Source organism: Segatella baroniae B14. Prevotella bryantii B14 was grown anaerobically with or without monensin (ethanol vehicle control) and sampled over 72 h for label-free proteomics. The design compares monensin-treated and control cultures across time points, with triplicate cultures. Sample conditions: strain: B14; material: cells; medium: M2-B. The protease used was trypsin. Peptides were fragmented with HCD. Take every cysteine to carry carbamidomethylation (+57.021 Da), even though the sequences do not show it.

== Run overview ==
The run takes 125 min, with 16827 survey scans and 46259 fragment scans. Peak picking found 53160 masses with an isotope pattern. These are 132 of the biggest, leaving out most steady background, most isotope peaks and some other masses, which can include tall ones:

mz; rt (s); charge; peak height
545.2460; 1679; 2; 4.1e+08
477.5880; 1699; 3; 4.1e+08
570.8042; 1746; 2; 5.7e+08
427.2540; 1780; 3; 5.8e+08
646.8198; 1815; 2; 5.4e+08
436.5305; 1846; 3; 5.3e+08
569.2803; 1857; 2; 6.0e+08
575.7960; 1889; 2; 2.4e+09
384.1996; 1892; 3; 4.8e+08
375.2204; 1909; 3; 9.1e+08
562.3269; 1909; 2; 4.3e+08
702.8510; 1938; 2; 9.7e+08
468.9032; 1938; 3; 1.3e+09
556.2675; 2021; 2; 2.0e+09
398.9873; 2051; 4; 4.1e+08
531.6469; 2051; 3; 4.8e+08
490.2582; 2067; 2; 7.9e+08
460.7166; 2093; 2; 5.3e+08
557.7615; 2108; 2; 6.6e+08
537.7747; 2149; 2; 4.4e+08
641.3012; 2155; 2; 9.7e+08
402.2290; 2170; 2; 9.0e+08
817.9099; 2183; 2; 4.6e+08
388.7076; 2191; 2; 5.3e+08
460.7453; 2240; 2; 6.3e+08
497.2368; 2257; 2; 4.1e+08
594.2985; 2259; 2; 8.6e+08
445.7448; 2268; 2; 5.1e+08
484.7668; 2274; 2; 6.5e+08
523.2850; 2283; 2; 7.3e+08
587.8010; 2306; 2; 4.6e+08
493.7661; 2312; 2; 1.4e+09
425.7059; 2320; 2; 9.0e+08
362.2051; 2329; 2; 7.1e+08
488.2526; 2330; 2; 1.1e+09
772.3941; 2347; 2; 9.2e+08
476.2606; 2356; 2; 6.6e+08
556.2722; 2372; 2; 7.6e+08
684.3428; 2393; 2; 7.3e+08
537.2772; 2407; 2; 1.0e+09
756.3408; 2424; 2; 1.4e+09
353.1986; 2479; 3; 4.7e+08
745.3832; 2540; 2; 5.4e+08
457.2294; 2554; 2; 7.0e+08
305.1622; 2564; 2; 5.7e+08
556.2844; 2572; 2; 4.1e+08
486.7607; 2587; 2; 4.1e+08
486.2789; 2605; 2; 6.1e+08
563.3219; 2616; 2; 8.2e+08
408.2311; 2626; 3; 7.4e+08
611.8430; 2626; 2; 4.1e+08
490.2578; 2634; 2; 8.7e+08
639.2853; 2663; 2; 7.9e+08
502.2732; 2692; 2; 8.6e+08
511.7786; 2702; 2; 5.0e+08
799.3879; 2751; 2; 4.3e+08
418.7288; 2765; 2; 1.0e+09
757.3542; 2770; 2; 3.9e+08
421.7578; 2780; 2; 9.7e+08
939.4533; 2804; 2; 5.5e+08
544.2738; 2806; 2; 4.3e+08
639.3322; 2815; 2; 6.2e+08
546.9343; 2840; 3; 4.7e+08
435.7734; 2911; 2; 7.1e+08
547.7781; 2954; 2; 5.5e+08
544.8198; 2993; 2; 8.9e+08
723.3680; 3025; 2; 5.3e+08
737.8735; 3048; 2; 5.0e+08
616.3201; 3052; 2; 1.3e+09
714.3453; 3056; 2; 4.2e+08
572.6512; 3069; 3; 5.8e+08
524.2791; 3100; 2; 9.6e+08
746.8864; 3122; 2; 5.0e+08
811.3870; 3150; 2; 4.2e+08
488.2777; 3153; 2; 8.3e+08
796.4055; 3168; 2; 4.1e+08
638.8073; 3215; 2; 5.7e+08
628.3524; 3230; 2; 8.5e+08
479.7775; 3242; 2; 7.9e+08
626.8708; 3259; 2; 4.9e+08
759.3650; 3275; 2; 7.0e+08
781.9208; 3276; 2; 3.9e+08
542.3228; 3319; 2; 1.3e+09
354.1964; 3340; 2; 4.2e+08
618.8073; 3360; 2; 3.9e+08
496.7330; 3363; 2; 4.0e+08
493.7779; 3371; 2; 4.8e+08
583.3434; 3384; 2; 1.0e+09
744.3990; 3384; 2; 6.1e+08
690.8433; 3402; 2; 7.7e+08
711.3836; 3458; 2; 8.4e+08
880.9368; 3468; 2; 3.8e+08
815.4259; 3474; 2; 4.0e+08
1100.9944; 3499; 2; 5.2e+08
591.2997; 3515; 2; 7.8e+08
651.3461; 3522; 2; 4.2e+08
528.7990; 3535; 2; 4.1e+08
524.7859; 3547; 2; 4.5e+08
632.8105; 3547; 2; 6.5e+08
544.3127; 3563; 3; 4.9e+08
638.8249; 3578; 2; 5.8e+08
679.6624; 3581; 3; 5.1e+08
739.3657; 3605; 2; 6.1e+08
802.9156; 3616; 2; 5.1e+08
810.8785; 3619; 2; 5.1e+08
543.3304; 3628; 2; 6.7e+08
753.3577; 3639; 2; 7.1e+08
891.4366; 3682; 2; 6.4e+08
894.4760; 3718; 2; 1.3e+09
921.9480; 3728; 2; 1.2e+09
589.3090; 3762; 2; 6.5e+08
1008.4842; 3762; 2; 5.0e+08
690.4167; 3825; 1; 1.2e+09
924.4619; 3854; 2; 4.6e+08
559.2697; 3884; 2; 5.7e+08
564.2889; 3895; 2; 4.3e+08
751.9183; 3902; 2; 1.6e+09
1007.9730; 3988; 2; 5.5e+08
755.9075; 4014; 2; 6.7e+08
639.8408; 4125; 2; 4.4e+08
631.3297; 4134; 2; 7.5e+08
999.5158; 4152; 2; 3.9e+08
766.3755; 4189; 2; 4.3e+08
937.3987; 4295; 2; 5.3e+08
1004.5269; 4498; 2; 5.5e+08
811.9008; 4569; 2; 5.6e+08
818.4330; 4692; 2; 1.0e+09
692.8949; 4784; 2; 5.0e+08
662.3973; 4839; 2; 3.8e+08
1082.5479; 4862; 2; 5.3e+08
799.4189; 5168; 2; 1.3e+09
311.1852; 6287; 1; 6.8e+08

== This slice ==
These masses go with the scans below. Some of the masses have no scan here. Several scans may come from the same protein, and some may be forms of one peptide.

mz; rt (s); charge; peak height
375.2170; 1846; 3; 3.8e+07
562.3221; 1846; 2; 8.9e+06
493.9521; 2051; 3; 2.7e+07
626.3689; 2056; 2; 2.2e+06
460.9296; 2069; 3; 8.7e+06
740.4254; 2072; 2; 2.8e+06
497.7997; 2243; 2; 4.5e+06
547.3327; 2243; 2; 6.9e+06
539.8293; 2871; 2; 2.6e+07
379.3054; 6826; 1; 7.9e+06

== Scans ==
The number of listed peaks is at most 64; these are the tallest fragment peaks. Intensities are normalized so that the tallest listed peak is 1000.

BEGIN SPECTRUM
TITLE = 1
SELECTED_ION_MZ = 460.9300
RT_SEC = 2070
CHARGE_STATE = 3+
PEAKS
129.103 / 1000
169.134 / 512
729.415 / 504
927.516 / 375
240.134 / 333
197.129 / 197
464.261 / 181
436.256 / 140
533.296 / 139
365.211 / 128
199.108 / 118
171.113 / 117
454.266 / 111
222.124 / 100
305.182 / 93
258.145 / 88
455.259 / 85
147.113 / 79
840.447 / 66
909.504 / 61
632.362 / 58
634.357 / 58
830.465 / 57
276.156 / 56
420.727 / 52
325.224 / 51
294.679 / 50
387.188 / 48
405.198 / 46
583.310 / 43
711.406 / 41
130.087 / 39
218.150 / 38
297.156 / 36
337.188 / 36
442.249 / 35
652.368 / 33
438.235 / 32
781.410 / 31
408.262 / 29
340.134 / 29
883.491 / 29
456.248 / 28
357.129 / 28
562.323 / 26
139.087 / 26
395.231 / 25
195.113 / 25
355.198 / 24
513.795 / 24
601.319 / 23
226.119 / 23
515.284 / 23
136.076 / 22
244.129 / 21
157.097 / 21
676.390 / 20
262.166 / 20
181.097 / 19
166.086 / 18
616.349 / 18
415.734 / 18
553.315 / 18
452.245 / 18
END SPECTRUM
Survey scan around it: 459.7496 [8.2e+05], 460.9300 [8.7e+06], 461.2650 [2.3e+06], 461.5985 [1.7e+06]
Likeliest peptide: EKPVPTPVKEEK
Estimated probability: 0.99
From: Major outer membrane protein OmpA (PBR_1963, D8DWD3, Segatella baroniae)
Explained peaks: 129.103 = y1-H2O; 130.087 = y1-NH3; 147.113 = y1; 169.134 = PV-CO internal; 171.113 = PT-CO internal; 181.097 = PT-H2O internal; 197.129 = PV internal; 199.108 = PT internal; 240.134 = b2-H2O; 258.145 = b2; 276.156 = y2; 325.224 = KPV internal; 337.188 = b3-H2O; 355.198 = b3; 365.211 = y6 2+; 387.188 = y3-H2O; 395.231 = PVPT internal; 405.198 = y3; 415.734 = y7 2+; 436.256 = b4-H2O; 454.266 = b4; 455.259 = prec-NH3 3+; 464.261 = y8 2+; 513.795 = y9 2+; 515.284 = y4-H2O; 533.296 = y4; 553.315 = b10 2+; 562.323 = y10 2+; 583.310 = PVKEE internal; 632.362 = y5; 634.357 = b6-H2O; 652.368 = b6; 711.406 = y6-H2O; 729.415 = y6; 830.465 = y7; 909.504 = y8-H2O; 927.516 = y8

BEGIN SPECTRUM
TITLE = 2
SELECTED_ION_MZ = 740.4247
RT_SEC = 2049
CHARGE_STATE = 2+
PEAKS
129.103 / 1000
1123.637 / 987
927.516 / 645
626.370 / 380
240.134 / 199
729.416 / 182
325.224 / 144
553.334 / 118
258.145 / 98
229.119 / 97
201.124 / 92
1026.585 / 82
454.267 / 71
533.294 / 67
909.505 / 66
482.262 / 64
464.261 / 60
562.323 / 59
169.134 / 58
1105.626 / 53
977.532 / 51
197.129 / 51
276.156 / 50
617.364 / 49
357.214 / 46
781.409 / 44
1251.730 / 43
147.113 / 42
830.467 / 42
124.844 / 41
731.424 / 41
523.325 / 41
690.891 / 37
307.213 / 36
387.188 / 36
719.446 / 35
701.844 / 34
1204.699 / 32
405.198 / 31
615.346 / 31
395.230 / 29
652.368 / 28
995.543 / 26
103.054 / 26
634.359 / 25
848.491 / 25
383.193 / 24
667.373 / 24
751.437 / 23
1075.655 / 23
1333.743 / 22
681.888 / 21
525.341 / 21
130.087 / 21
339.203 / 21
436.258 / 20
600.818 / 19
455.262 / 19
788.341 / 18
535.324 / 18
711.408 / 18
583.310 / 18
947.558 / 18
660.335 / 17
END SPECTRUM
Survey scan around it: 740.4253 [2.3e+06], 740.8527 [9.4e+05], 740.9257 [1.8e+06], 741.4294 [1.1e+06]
Against scan 1, this peptide measures about 99.07 Da heavier. Shared peaks include that scan's y2, y3, y4, y6, y7, y8, y8 2+ and y10 2+. Shifted by that mass: that scan's b2 to 357.214 (b3 here), b3 to 454.267 (b4 here), b4 to 553.334 (b5 here), b6 to 751.437 (b7 here).
Likeliest peptide: VEKPVPTPVKEEK
Estimated probability: 0.99
From: Major outer membrane protein OmpA (PBR_1963, D8DWD3, Segatella baroniae)
Explained peaks: 129.103 = y1-H2O; 130.087 = y1-NH3; 147.113 = y1; 169.134 = PV-CO internal; 197.129 = PV internal; 201.124 = a2; 229.119 = b2; 258.145 = y2-H2O; 276.156 = y2; 325.224 = KPV internal; 339.203 = b3-H2O; 357.214 = b3; 387.188 = y3-H2O; 395.230 = PVPT internal; 405.198 = y3; 436.258 = b4-H2O; 454.267 = b4; 464.261 = y8 2+; 523.325 = PTPVK internal; 525.341 = a5; 533.294 = y4; 535.324 = b5-H2O; 553.334 = b5; 562.323 = y10 2+; 583.310 = PVKEE internal; 617.364 = y11-H2O 2+; 626.370 = y11 2+; 652.368 = PTPVKE internal; 667.373 = b12 2+; 681.888 = y12-H2O 2+; 690.891 = y12 2+; 711.408 = y6-H2O; 729.416 = y6; 731.424 = prec-H2O 2+; 751.437 = b7; 830.467 = y7; 848.491 = b8; 909.505 = y8-H2O; 927.516 = y8; 947.558 = b9; 1026.585 = y9; 1075.655 = b10; 1105.626 = y10-H2O; 1123.637 = y10; 1204.699 = b11; 1251.730 = y11; 1333.743 = b12

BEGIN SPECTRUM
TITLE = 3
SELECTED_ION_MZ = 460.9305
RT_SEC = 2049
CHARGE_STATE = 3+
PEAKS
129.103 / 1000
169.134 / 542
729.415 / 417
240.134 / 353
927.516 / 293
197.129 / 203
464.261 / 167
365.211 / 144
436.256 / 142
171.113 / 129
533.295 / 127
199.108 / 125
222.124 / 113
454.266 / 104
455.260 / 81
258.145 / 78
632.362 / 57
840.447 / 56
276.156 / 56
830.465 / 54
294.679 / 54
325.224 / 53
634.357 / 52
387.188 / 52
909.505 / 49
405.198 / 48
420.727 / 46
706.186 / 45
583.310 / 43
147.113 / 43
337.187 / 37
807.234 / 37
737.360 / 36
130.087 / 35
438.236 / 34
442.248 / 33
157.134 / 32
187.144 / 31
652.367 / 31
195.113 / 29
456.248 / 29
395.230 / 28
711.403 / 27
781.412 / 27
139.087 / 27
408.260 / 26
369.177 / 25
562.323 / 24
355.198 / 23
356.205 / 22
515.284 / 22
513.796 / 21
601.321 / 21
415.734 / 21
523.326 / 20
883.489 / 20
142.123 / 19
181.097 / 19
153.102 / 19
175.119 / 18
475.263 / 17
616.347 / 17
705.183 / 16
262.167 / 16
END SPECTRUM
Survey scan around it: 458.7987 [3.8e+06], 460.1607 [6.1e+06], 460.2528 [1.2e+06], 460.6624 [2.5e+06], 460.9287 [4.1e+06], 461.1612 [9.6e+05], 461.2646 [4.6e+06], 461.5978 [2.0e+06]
Same precursor as scan 1 and at about the same time. Shared peaks include scan 1's y6, y6 2+, y7, y7 2+, y8, y8 2+, y9 2+ and y10 2+.
Likeliest peptide: EKPVPTPVKEEK
Estimated probability: 0.99
From: Major outer membrane protein OmpA (PBR_1963, D8DWD3, Segatella baroniae)
Explained peaks: 129.103 = y1-H2O; 130.087 = y1-NH3; 147.113 = y1; 169.134 = PV-CO internal; 171.113 = PT-CO internal; 181.097 = PT-H2O internal; 197.129 = PV internal; 199.108 = PT internal; 240.134 = b2-H2O; 258.145 = b2; 276.156 = y2; 325.224 = KPV internal; 337.187 = b3-H2O; 355.198 = b3; 356.205 = y6-H2O 2+; 365.211 = y6 2+; 387.188 = y3-H2O; 395.230 = PVPT internal; 405.198 = y3; 415.734 = y7 2+; 436.256 = b4-H2O; 454.266 = b4; 464.261 = y8 2+; 513.796 = y9 2+; 515.284 = y4-H2O; 523.326 = PTPVK internal; 533.295 = y4; 562.323 = y10 2+; 583.310 = PVKEE internal; 632.362 = y5; 634.357 = b6-H2O; 652.367 = b6; 711.403 = y6-H2O; 729.415 = y6; 830.465 = y7; 909.505 = y8-H2O; 927.516 = y8

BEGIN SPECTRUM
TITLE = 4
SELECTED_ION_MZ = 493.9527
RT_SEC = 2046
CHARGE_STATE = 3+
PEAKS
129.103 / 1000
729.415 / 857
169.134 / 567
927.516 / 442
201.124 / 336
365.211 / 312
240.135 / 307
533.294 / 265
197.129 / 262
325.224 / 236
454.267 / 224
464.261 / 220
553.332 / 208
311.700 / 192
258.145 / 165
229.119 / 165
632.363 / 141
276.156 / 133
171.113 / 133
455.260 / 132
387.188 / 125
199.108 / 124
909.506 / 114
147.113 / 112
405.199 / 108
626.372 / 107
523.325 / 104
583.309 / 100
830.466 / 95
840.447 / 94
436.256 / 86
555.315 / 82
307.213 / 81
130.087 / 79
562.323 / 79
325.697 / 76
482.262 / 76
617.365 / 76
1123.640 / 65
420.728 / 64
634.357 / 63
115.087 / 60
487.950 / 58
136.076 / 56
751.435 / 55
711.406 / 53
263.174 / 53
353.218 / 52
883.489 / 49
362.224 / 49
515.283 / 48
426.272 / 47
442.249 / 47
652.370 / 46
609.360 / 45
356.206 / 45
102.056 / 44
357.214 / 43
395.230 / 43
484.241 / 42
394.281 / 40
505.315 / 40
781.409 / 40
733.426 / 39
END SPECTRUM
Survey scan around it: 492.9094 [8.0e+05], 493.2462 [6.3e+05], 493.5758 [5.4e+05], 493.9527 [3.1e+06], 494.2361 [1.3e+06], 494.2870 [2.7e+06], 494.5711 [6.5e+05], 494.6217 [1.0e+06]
The same neutral mass as scan 2, at another charge and at about the same time. The peaks in common include scan 2's y4, y6, y7, y8, y8 2+, y10, y10 2+ and y11 2+.
Likeliest peptide: VEKPVPTPVKEEK
Estimated probability: 0.99
From: Major outer membrane protein OmpA (PBR_1963, D8DWD3, Segatella baroniae)
Explained peaks: 102.056 = immonium E; 129.103 = y1-H2O; 130.087 = y1-NH3; 147.113 = y1; 169.134 = PV-CO internal; 171.113 = PT-CO internal; 197.129 = PV internal; 199.108 = PT internal; 201.124 = a2; 229.119 = b2; 258.145 = y2-H2O; 276.156 = y2; 325.224 = KPV internal; 325.697 = b6 2+; 356.206 = y6-H2O 2+; 357.214 = b3; 365.211 = y6 2+; 387.188 = y3-H2O; 395.230 = PVPT internal; 405.199 = y3; 426.272 = a4; 436.256 = b4-H2O; 454.267 = b4; 455.260 = y8-H2O 2+; 464.261 = y8 2+; 487.950 = prec-H2O 3+; 515.283 = y4-H2O; 523.325 = PTPVK internal; 533.294 = y4; 553.332 = b5; 562.323 = y10 2+; 583.309 = PVKEE internal; 617.365 = y11-H2O 2+; 626.372 = y11 2+; 632.363 = y5; 652.370 = PTPVKE internal; 711.406 = y6-H2O; 729.415 = y6; 733.426 = b7-H2O; 751.435 = b7; 830.466 = y7; 909.506 = y8-H2O; 927.516 = y8; 1123.640 = y10

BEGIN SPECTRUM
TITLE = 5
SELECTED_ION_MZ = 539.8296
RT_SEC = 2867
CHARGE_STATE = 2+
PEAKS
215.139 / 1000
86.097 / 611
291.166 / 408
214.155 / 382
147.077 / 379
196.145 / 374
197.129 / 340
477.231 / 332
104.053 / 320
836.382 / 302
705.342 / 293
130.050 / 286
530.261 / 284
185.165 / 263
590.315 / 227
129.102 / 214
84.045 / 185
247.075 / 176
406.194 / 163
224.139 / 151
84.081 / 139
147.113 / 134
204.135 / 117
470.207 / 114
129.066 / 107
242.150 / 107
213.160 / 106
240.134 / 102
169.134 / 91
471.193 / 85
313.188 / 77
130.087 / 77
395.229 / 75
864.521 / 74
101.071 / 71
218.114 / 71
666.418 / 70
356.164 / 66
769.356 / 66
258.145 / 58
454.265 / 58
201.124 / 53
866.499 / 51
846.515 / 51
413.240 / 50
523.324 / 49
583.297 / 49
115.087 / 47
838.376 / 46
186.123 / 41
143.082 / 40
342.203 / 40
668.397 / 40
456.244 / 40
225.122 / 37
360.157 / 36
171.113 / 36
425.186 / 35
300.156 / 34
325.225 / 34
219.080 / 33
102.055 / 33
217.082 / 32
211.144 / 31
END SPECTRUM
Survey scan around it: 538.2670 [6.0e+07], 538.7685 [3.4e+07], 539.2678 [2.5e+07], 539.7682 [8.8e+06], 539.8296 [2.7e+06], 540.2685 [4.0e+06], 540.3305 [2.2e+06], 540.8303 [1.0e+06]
Likeliest peptide: IVEKPVPTPV
Estimated probability: 0.50
Could also be: other [0.50]
From: Major outer membrane protein OmpA (PBR_1963, D8DWD3, Segatella baroniae), if the peptide is right
Explained peaks: 84.045 = immonium E-H2O; 84.081 = immonium K-NH3; 86.097 = immonium L/I; 102.055 = immonium E; 185.165 = a2; 197.129 = y2-H2O; 213.160 = b2; 215.139 = y2; 325.225 = KPV internal; 342.203 = b3; 395.229 = y4-H2O; 413.240 = y4; 454.265 = VEKP internal; 666.418 = b6; 846.515 = b8-H2O; 864.521 = b8; 866.499 = y8

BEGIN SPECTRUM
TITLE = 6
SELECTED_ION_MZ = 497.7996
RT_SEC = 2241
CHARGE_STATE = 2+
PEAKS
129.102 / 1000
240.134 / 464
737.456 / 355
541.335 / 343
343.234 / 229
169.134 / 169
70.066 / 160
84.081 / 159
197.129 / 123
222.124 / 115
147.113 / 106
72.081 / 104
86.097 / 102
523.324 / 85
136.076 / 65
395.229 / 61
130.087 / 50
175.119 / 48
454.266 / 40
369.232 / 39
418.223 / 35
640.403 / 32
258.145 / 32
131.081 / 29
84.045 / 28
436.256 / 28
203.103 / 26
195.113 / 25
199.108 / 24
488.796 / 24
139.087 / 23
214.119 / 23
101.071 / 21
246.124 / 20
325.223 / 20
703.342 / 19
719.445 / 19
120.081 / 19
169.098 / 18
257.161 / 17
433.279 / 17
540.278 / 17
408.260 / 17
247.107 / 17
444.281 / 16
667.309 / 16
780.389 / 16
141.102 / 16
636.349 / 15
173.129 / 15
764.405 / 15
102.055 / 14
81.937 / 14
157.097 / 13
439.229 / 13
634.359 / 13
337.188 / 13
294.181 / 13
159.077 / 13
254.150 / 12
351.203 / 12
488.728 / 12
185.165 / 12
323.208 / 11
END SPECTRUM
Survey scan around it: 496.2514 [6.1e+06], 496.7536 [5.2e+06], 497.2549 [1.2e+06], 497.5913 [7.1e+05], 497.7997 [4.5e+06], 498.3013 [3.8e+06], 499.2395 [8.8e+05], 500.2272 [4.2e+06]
Compared with scan 1, the neutral mass is about 386.18 Da lighter. Shared peaks include that scan's b2, b4 and y1. Shifted by that mass, divided by the ion's charge: scan 1's y6 to 343.234 (y3 here), y7 to 444.281 (y4 here), y8 to 541.335 (y5 here), y10 2+ to 369.232 (y7 2+ here).
Likeliest peptide: EKPVPTPVK
Estimated probability: 0.99
From: Major outer membrane protein OmpA (PBR_1963, D8DWD3, Segatella baroniae)
Explained peaks: 70.066 = immonium P; 72.081 = immonium V; 84.045 = immonium E-H2O; 84.081 = immonium K-NH3; 102.055 = a1; 129.102 = y1-H2O; 130.087 = y1-NH3; 147.113 = y1; 169.134 = PV-CO internal; 197.129 = PV internal; 199.108 = PT internal; 240.134 = b2-H2O; 258.145 = b2; 294.181 = PVP internal; 325.223 = y3-H2O; 337.188 = b3-H2O; 343.234 = y3; 369.232 = y7 2+; 395.229 = PVPT internal; 433.279 = y8 2+; 436.256 = b4-H2O; 444.281 = y4; 454.266 = b4; 488.796 = prec-H2O 2+; 523.324 = y5-H2O; 541.335 = y5; 634.359 = b6-H2O; 640.403 = y6; 719.445 = y7-H2O; 737.456 = y7

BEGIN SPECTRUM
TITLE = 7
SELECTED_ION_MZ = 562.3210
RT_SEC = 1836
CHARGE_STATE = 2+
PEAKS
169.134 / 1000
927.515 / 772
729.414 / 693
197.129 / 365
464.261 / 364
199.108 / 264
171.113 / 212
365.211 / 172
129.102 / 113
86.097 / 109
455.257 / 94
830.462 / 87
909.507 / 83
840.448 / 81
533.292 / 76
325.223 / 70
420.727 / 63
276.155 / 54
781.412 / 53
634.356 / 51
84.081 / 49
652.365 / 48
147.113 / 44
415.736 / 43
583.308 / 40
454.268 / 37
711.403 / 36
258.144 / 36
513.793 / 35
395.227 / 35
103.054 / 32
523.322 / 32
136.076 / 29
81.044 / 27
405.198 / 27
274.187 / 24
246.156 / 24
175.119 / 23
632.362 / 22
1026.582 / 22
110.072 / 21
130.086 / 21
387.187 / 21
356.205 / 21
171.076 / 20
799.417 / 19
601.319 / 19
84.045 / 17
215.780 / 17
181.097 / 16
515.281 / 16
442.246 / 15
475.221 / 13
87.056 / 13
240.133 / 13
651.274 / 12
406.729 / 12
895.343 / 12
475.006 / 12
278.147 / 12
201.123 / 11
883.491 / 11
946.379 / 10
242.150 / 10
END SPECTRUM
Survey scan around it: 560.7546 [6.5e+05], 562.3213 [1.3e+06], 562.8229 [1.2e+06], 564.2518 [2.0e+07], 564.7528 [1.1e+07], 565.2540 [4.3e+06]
Relative to scan 1, this peptide measures about 257.14 Da lighter. Recurring here: scan 1's y5, y6, y6 2+, y7, y7 2+, y8, y8 2+ and y9 2+. Shifted by that mass: scan 1's b4 to 197.129 (b2 here), b6 to 395.227 (b4 here).
Likeliest peptide: PVPTPVKEEK
Estimated probability: 0.99
From: Major outer membrane protein OmpA (PBR_1963, D8DWD3, Segatella baroniae)
Explained peaks: 84.045 = immonium E-H2O; 84.081 = immonium K-NH3; 129.102 = y1-H2O; 130.086 = y1-NH3; 147.113 = y1; 169.134 = a2; 171.113 = PT-CO internal; 181.097 = PT-H2O internal; 197.129 = b2; 199.108 = PT internal; 258.144 = y2-H2O; 276.155 = y2; 325.223 = PVK internal; 356.205 = y6-H2O 2+; 365.211 = y6 2+; 387.187 = y3-H2O; 395.227 = b4; 405.198 = y3; 406.729 = y7-H2O 2+; 415.736 = y7 2+; 454.268 = PVKE internal; 455.257 = y8-H2O 2+; 464.261 = y8 2+; 513.793 = y9 2+; 515.281 = y4-H2O; 523.322 = PTPVK internal; 533.292 = y4; 583.308 = PVKEE internal; 632.362 = y5; 652.365 = PTPVKE internal; 711.403 = y6-H2O; 729.414 = y6; 830.462 = y7; 909.507 = y8-H2O; 927.515 = y8; 1026.582 = y9

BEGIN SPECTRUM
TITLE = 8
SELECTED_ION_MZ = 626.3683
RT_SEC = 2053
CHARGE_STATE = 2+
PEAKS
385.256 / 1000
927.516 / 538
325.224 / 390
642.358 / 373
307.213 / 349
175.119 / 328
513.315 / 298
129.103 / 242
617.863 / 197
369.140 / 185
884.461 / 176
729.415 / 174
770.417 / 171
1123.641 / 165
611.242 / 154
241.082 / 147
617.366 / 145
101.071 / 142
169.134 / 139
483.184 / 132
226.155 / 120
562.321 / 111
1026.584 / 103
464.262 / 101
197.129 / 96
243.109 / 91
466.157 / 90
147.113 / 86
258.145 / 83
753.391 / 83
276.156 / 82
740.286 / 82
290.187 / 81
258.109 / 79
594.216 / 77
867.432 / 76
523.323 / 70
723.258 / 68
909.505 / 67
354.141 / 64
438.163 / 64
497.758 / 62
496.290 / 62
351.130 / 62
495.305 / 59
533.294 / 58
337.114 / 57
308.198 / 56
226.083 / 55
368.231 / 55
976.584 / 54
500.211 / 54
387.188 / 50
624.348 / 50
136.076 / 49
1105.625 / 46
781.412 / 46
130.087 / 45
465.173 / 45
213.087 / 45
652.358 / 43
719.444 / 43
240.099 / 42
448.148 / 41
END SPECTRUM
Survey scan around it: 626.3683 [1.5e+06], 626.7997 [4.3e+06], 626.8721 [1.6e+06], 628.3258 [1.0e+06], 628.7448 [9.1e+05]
Compared with scan 7, this peptide measures about 128.09 Da heavier. Recurring here: that scan's y1, y2, y4, y6, y8, y8 2+ and y9. Moved by the same mass: that scan's b2 to 325.224 (b3 here), b4 to 523.323 (b5 here).
Likeliest peptide: KPVPTPVKEEK
Estimated probability: 0.99
From: Major outer membrane protein OmpA (PBR_1963, D8DWD3, Segatella baroniae)
Explained peaks: 129.103 = y1-H2O; 130.087 = y1-NH3; 147.113 = y1; 226.155 = b2; 258.145 = y2-H2O; 276.156 = y2; 307.213 = b3-H2O; 308.198 = b3-NH3; 325.224 = b3; 387.188 = y3-H2O; 464.262 = y8 2+; 523.323 = b5; 533.294 = y4; 562.321 = y10 2+; 617.366 = prec-H2O 2+; 617.863 = prec-NH3 2+; 719.444 = b7; 729.415 = y6; 909.505 = y8-H2O; 927.516 = y8; 976.584 = b9; 1026.584 = y9; 1105.625 = b10; 1123.641 = y10

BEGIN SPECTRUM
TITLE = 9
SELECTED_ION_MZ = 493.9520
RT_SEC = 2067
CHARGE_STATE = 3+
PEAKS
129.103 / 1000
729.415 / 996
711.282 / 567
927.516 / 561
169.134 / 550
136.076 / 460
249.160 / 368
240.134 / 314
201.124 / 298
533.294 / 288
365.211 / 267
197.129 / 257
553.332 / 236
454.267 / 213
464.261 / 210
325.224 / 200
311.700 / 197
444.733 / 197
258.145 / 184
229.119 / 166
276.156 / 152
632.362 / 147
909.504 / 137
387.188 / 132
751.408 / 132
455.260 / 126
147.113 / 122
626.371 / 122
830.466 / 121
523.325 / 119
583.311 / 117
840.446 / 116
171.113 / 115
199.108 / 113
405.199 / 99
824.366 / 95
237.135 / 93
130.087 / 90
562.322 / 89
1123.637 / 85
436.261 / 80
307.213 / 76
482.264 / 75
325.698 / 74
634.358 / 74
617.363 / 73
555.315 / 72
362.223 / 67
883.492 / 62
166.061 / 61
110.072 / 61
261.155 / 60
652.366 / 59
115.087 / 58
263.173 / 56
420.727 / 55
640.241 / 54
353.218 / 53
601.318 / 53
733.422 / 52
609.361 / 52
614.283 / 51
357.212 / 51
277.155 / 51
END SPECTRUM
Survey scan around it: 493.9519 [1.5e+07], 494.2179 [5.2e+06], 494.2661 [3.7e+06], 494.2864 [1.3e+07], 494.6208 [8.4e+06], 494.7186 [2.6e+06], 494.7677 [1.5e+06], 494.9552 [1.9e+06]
The same neutral mass as scan 2, in a different charge state and at about the same time. Recurring here: that scan's y4, y6, y7, y8, y8 2+, y10, y10 2+ and y11 2+.
Likeliest peptide: VEKPVPTPVKEEK
Estimated probability: 0.99
From: Major outer membrane protein OmpA (PBR_1963, D8DWD3, Segatella baroniae)
Explained peaks: 129.103 = y1-H2O; 130.087 = y1-NH3; 147.113 = y1; 169.134 = PV-CO internal; 171.113 = PT-CO internal; 197.129 = PV internal; 199.108 = PT internal; 201.124 = a2; 229.119 = b2; 258.145 = y2-H2O; 276.156 = y2; 325.224 = KPV internal; 325.698 = b6 2+; 357.212 = b3; 365.211 = y6 2+; 387.188 = y3-H2O; 405.199 = y3; 454.267 = b4; 455.260 = y8-H2O 2+; 464.261 = y8 2+; 523.325 = PTPVK internal; 533.294 = y4; 553.332 = b5; 562.322 = y10 2+; 583.311 = PVKEE internal; 617.363 = y11-H2O 2+; 626.371 = y11 2+; 632.362 = y5; 652.366 = PTPVKE internal; 729.415 = y6; 733.422 = b7-H2O; 830.466 = y7; 909.504 = y8-H2O; 927.516 = y8; 1123.637 = y10

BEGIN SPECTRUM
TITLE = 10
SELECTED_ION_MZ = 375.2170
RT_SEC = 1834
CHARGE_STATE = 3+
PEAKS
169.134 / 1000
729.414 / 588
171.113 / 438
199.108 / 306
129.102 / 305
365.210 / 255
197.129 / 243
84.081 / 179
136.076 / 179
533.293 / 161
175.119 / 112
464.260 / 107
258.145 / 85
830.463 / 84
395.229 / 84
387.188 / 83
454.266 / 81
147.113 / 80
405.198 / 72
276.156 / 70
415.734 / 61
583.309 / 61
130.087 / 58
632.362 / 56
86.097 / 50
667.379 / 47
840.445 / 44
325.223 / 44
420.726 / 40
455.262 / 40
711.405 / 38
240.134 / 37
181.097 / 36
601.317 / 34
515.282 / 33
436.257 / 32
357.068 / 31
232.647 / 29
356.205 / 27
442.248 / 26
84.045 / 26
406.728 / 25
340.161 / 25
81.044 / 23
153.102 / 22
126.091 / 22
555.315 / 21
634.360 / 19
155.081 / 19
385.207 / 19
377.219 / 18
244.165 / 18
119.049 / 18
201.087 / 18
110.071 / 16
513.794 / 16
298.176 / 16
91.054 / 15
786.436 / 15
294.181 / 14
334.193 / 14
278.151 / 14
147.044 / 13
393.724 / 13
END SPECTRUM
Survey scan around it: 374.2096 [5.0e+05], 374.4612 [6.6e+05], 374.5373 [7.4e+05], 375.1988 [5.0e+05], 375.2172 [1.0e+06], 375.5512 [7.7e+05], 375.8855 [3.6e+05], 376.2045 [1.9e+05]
Same neutral mass as scan 7, in a different charge state and at about the same time. The peaks in common include scan 7's y4, y5, y6, y6 2+, y7, y7 2+, y8 2+ and y9 2+.
Likeliest peptide: PVPTPVKEEK
Estimated probability: 0.99
From: Major outer membrane protein OmpA (PBR_1963, D8DWD3, Segatella baroniae)
Explained peaks: 84.045 = immonium E-H2O; 84.081 = immonium K-NH3; 129.102 = y1-H2O; 130.087 = y1-NH3; 147.113 = y1; 169.134 = a2; 171.113 = PT-CO internal; 181.097 = PT-H2O internal; 197.129 = b2; 199.108 = PT internal; 258.145 = y2-H2O; 276.156 = y2; 294.181 = b3; 298.176 = VPT internal; 325.223 = PVK internal; 356.205 = y6-H2O 2+; 365.210 = y6 2+; 377.219 = b4-H2O; 387.188 = y3-H2O; 395.229 = b4; 405.198 = y3; 406.728 = y7-H2O 2+; 415.734 = y7 2+; 454.266 = PVKE internal; 464.260 = y8 2+; 513.794 = y9 2+; 515.282 = y4-H2O; 533.293 = y4; 583.309 = PVKEE internal; 632.362 = y5; 711.405 = y6-H2O; 729.414 = y6; 830.463 = y7

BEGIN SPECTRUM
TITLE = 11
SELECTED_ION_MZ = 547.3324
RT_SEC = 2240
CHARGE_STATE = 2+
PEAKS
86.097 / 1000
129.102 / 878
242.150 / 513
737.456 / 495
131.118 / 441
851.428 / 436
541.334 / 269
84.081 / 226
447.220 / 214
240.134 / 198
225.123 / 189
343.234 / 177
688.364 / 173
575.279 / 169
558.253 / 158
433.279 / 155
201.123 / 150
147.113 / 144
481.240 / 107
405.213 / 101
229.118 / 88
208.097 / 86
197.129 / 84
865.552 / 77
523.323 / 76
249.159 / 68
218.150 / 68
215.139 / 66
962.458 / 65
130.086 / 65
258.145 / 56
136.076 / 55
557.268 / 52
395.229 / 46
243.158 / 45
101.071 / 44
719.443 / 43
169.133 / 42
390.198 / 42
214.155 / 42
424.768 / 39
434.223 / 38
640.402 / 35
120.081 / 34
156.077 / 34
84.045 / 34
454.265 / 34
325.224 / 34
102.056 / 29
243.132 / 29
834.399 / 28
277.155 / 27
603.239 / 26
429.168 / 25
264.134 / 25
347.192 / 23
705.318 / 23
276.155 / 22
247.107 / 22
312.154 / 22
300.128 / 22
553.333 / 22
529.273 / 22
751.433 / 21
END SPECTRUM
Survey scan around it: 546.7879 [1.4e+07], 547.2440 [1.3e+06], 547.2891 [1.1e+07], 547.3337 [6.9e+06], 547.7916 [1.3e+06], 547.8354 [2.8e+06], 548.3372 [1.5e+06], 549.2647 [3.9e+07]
Compared with scan 6, the neutral mass is about 99.07 Da heavier. The two peak together, so the shorter may have broken off the longer in the ion source. Shared peaks include that scan's y1, y3, y5, y6, y7 and y8 2+. Moved by the same mass: that scan's b4 to 553.333 (b5 here).
Likeliest peptide: VEKPVPTPVK
Estimated probability: 0.99
From: Major outer membrane protein OmpA (PBR_1963, D8DWD3, Segatella baroniae)
Explained peaks: 84.045 = immonium E-H2O; 84.081 = immonium K-NH3; 102.056 = immonium E; 129.102 = y1-H2O; 130.086 = y1-NH3; 147.113 = y1; 201.123 = a2; 229.118 = b2; 325.224 = y3-H2O; 343.234 = y3; 395.229 = PVPT internal; 424.768 = y8-NH3 2+; 433.279 = y8 2+; 454.265 = b4; 523.323 = y5-H2O; 541.334 = y5; 553.333 = b5; 640.402 = y6; 719.443 = y7-H2O; 737.456 = y7; 751.433 = b7; 865.552 = y8

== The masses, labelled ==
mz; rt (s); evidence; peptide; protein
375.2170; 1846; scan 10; PVPTPVKEEK; Major outer membrane protein OmpA (D8DWD3)
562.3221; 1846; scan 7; PVPTPVKEEK; Major outer membrane protein OmpA (D8DWD3)
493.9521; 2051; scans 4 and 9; VEKPVPTPVKEEK; Major outer membrane protein OmpA (D8DWD3)
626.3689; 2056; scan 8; KPVPTPVKEEK; Major outer membrane protein OmpA (D8DWD3)
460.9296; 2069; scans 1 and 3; EKPVPTPVKEEK; Major outer membrane protein OmpA (D8DWD3)
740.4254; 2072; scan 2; VEKPVPTPVKEEK; Major outer membrane protein OmpA (D8DWD3)
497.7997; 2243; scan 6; EKPVPTPVK; Major outer membrane protein OmpA (D8DWD3)
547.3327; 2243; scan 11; VEKPVPTPVK; Major outer membrane protein OmpA (D8DWD3)
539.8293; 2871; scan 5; IVEKPVPTPV (only a guess); Major outer membrane protein OmpA (D8DWD3), if the peptide is right
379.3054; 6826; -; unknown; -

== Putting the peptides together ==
- Scans 1, 2, 3, 4, 6, 7, 8, 9, 10 and 11: 6 peptides of Major outer membrane protein OmpA (PBR_1963, D8DWD3, Segatella baroniae). These scans cover residues 252-264 of its 373 residues. Scan 5 may belong here too.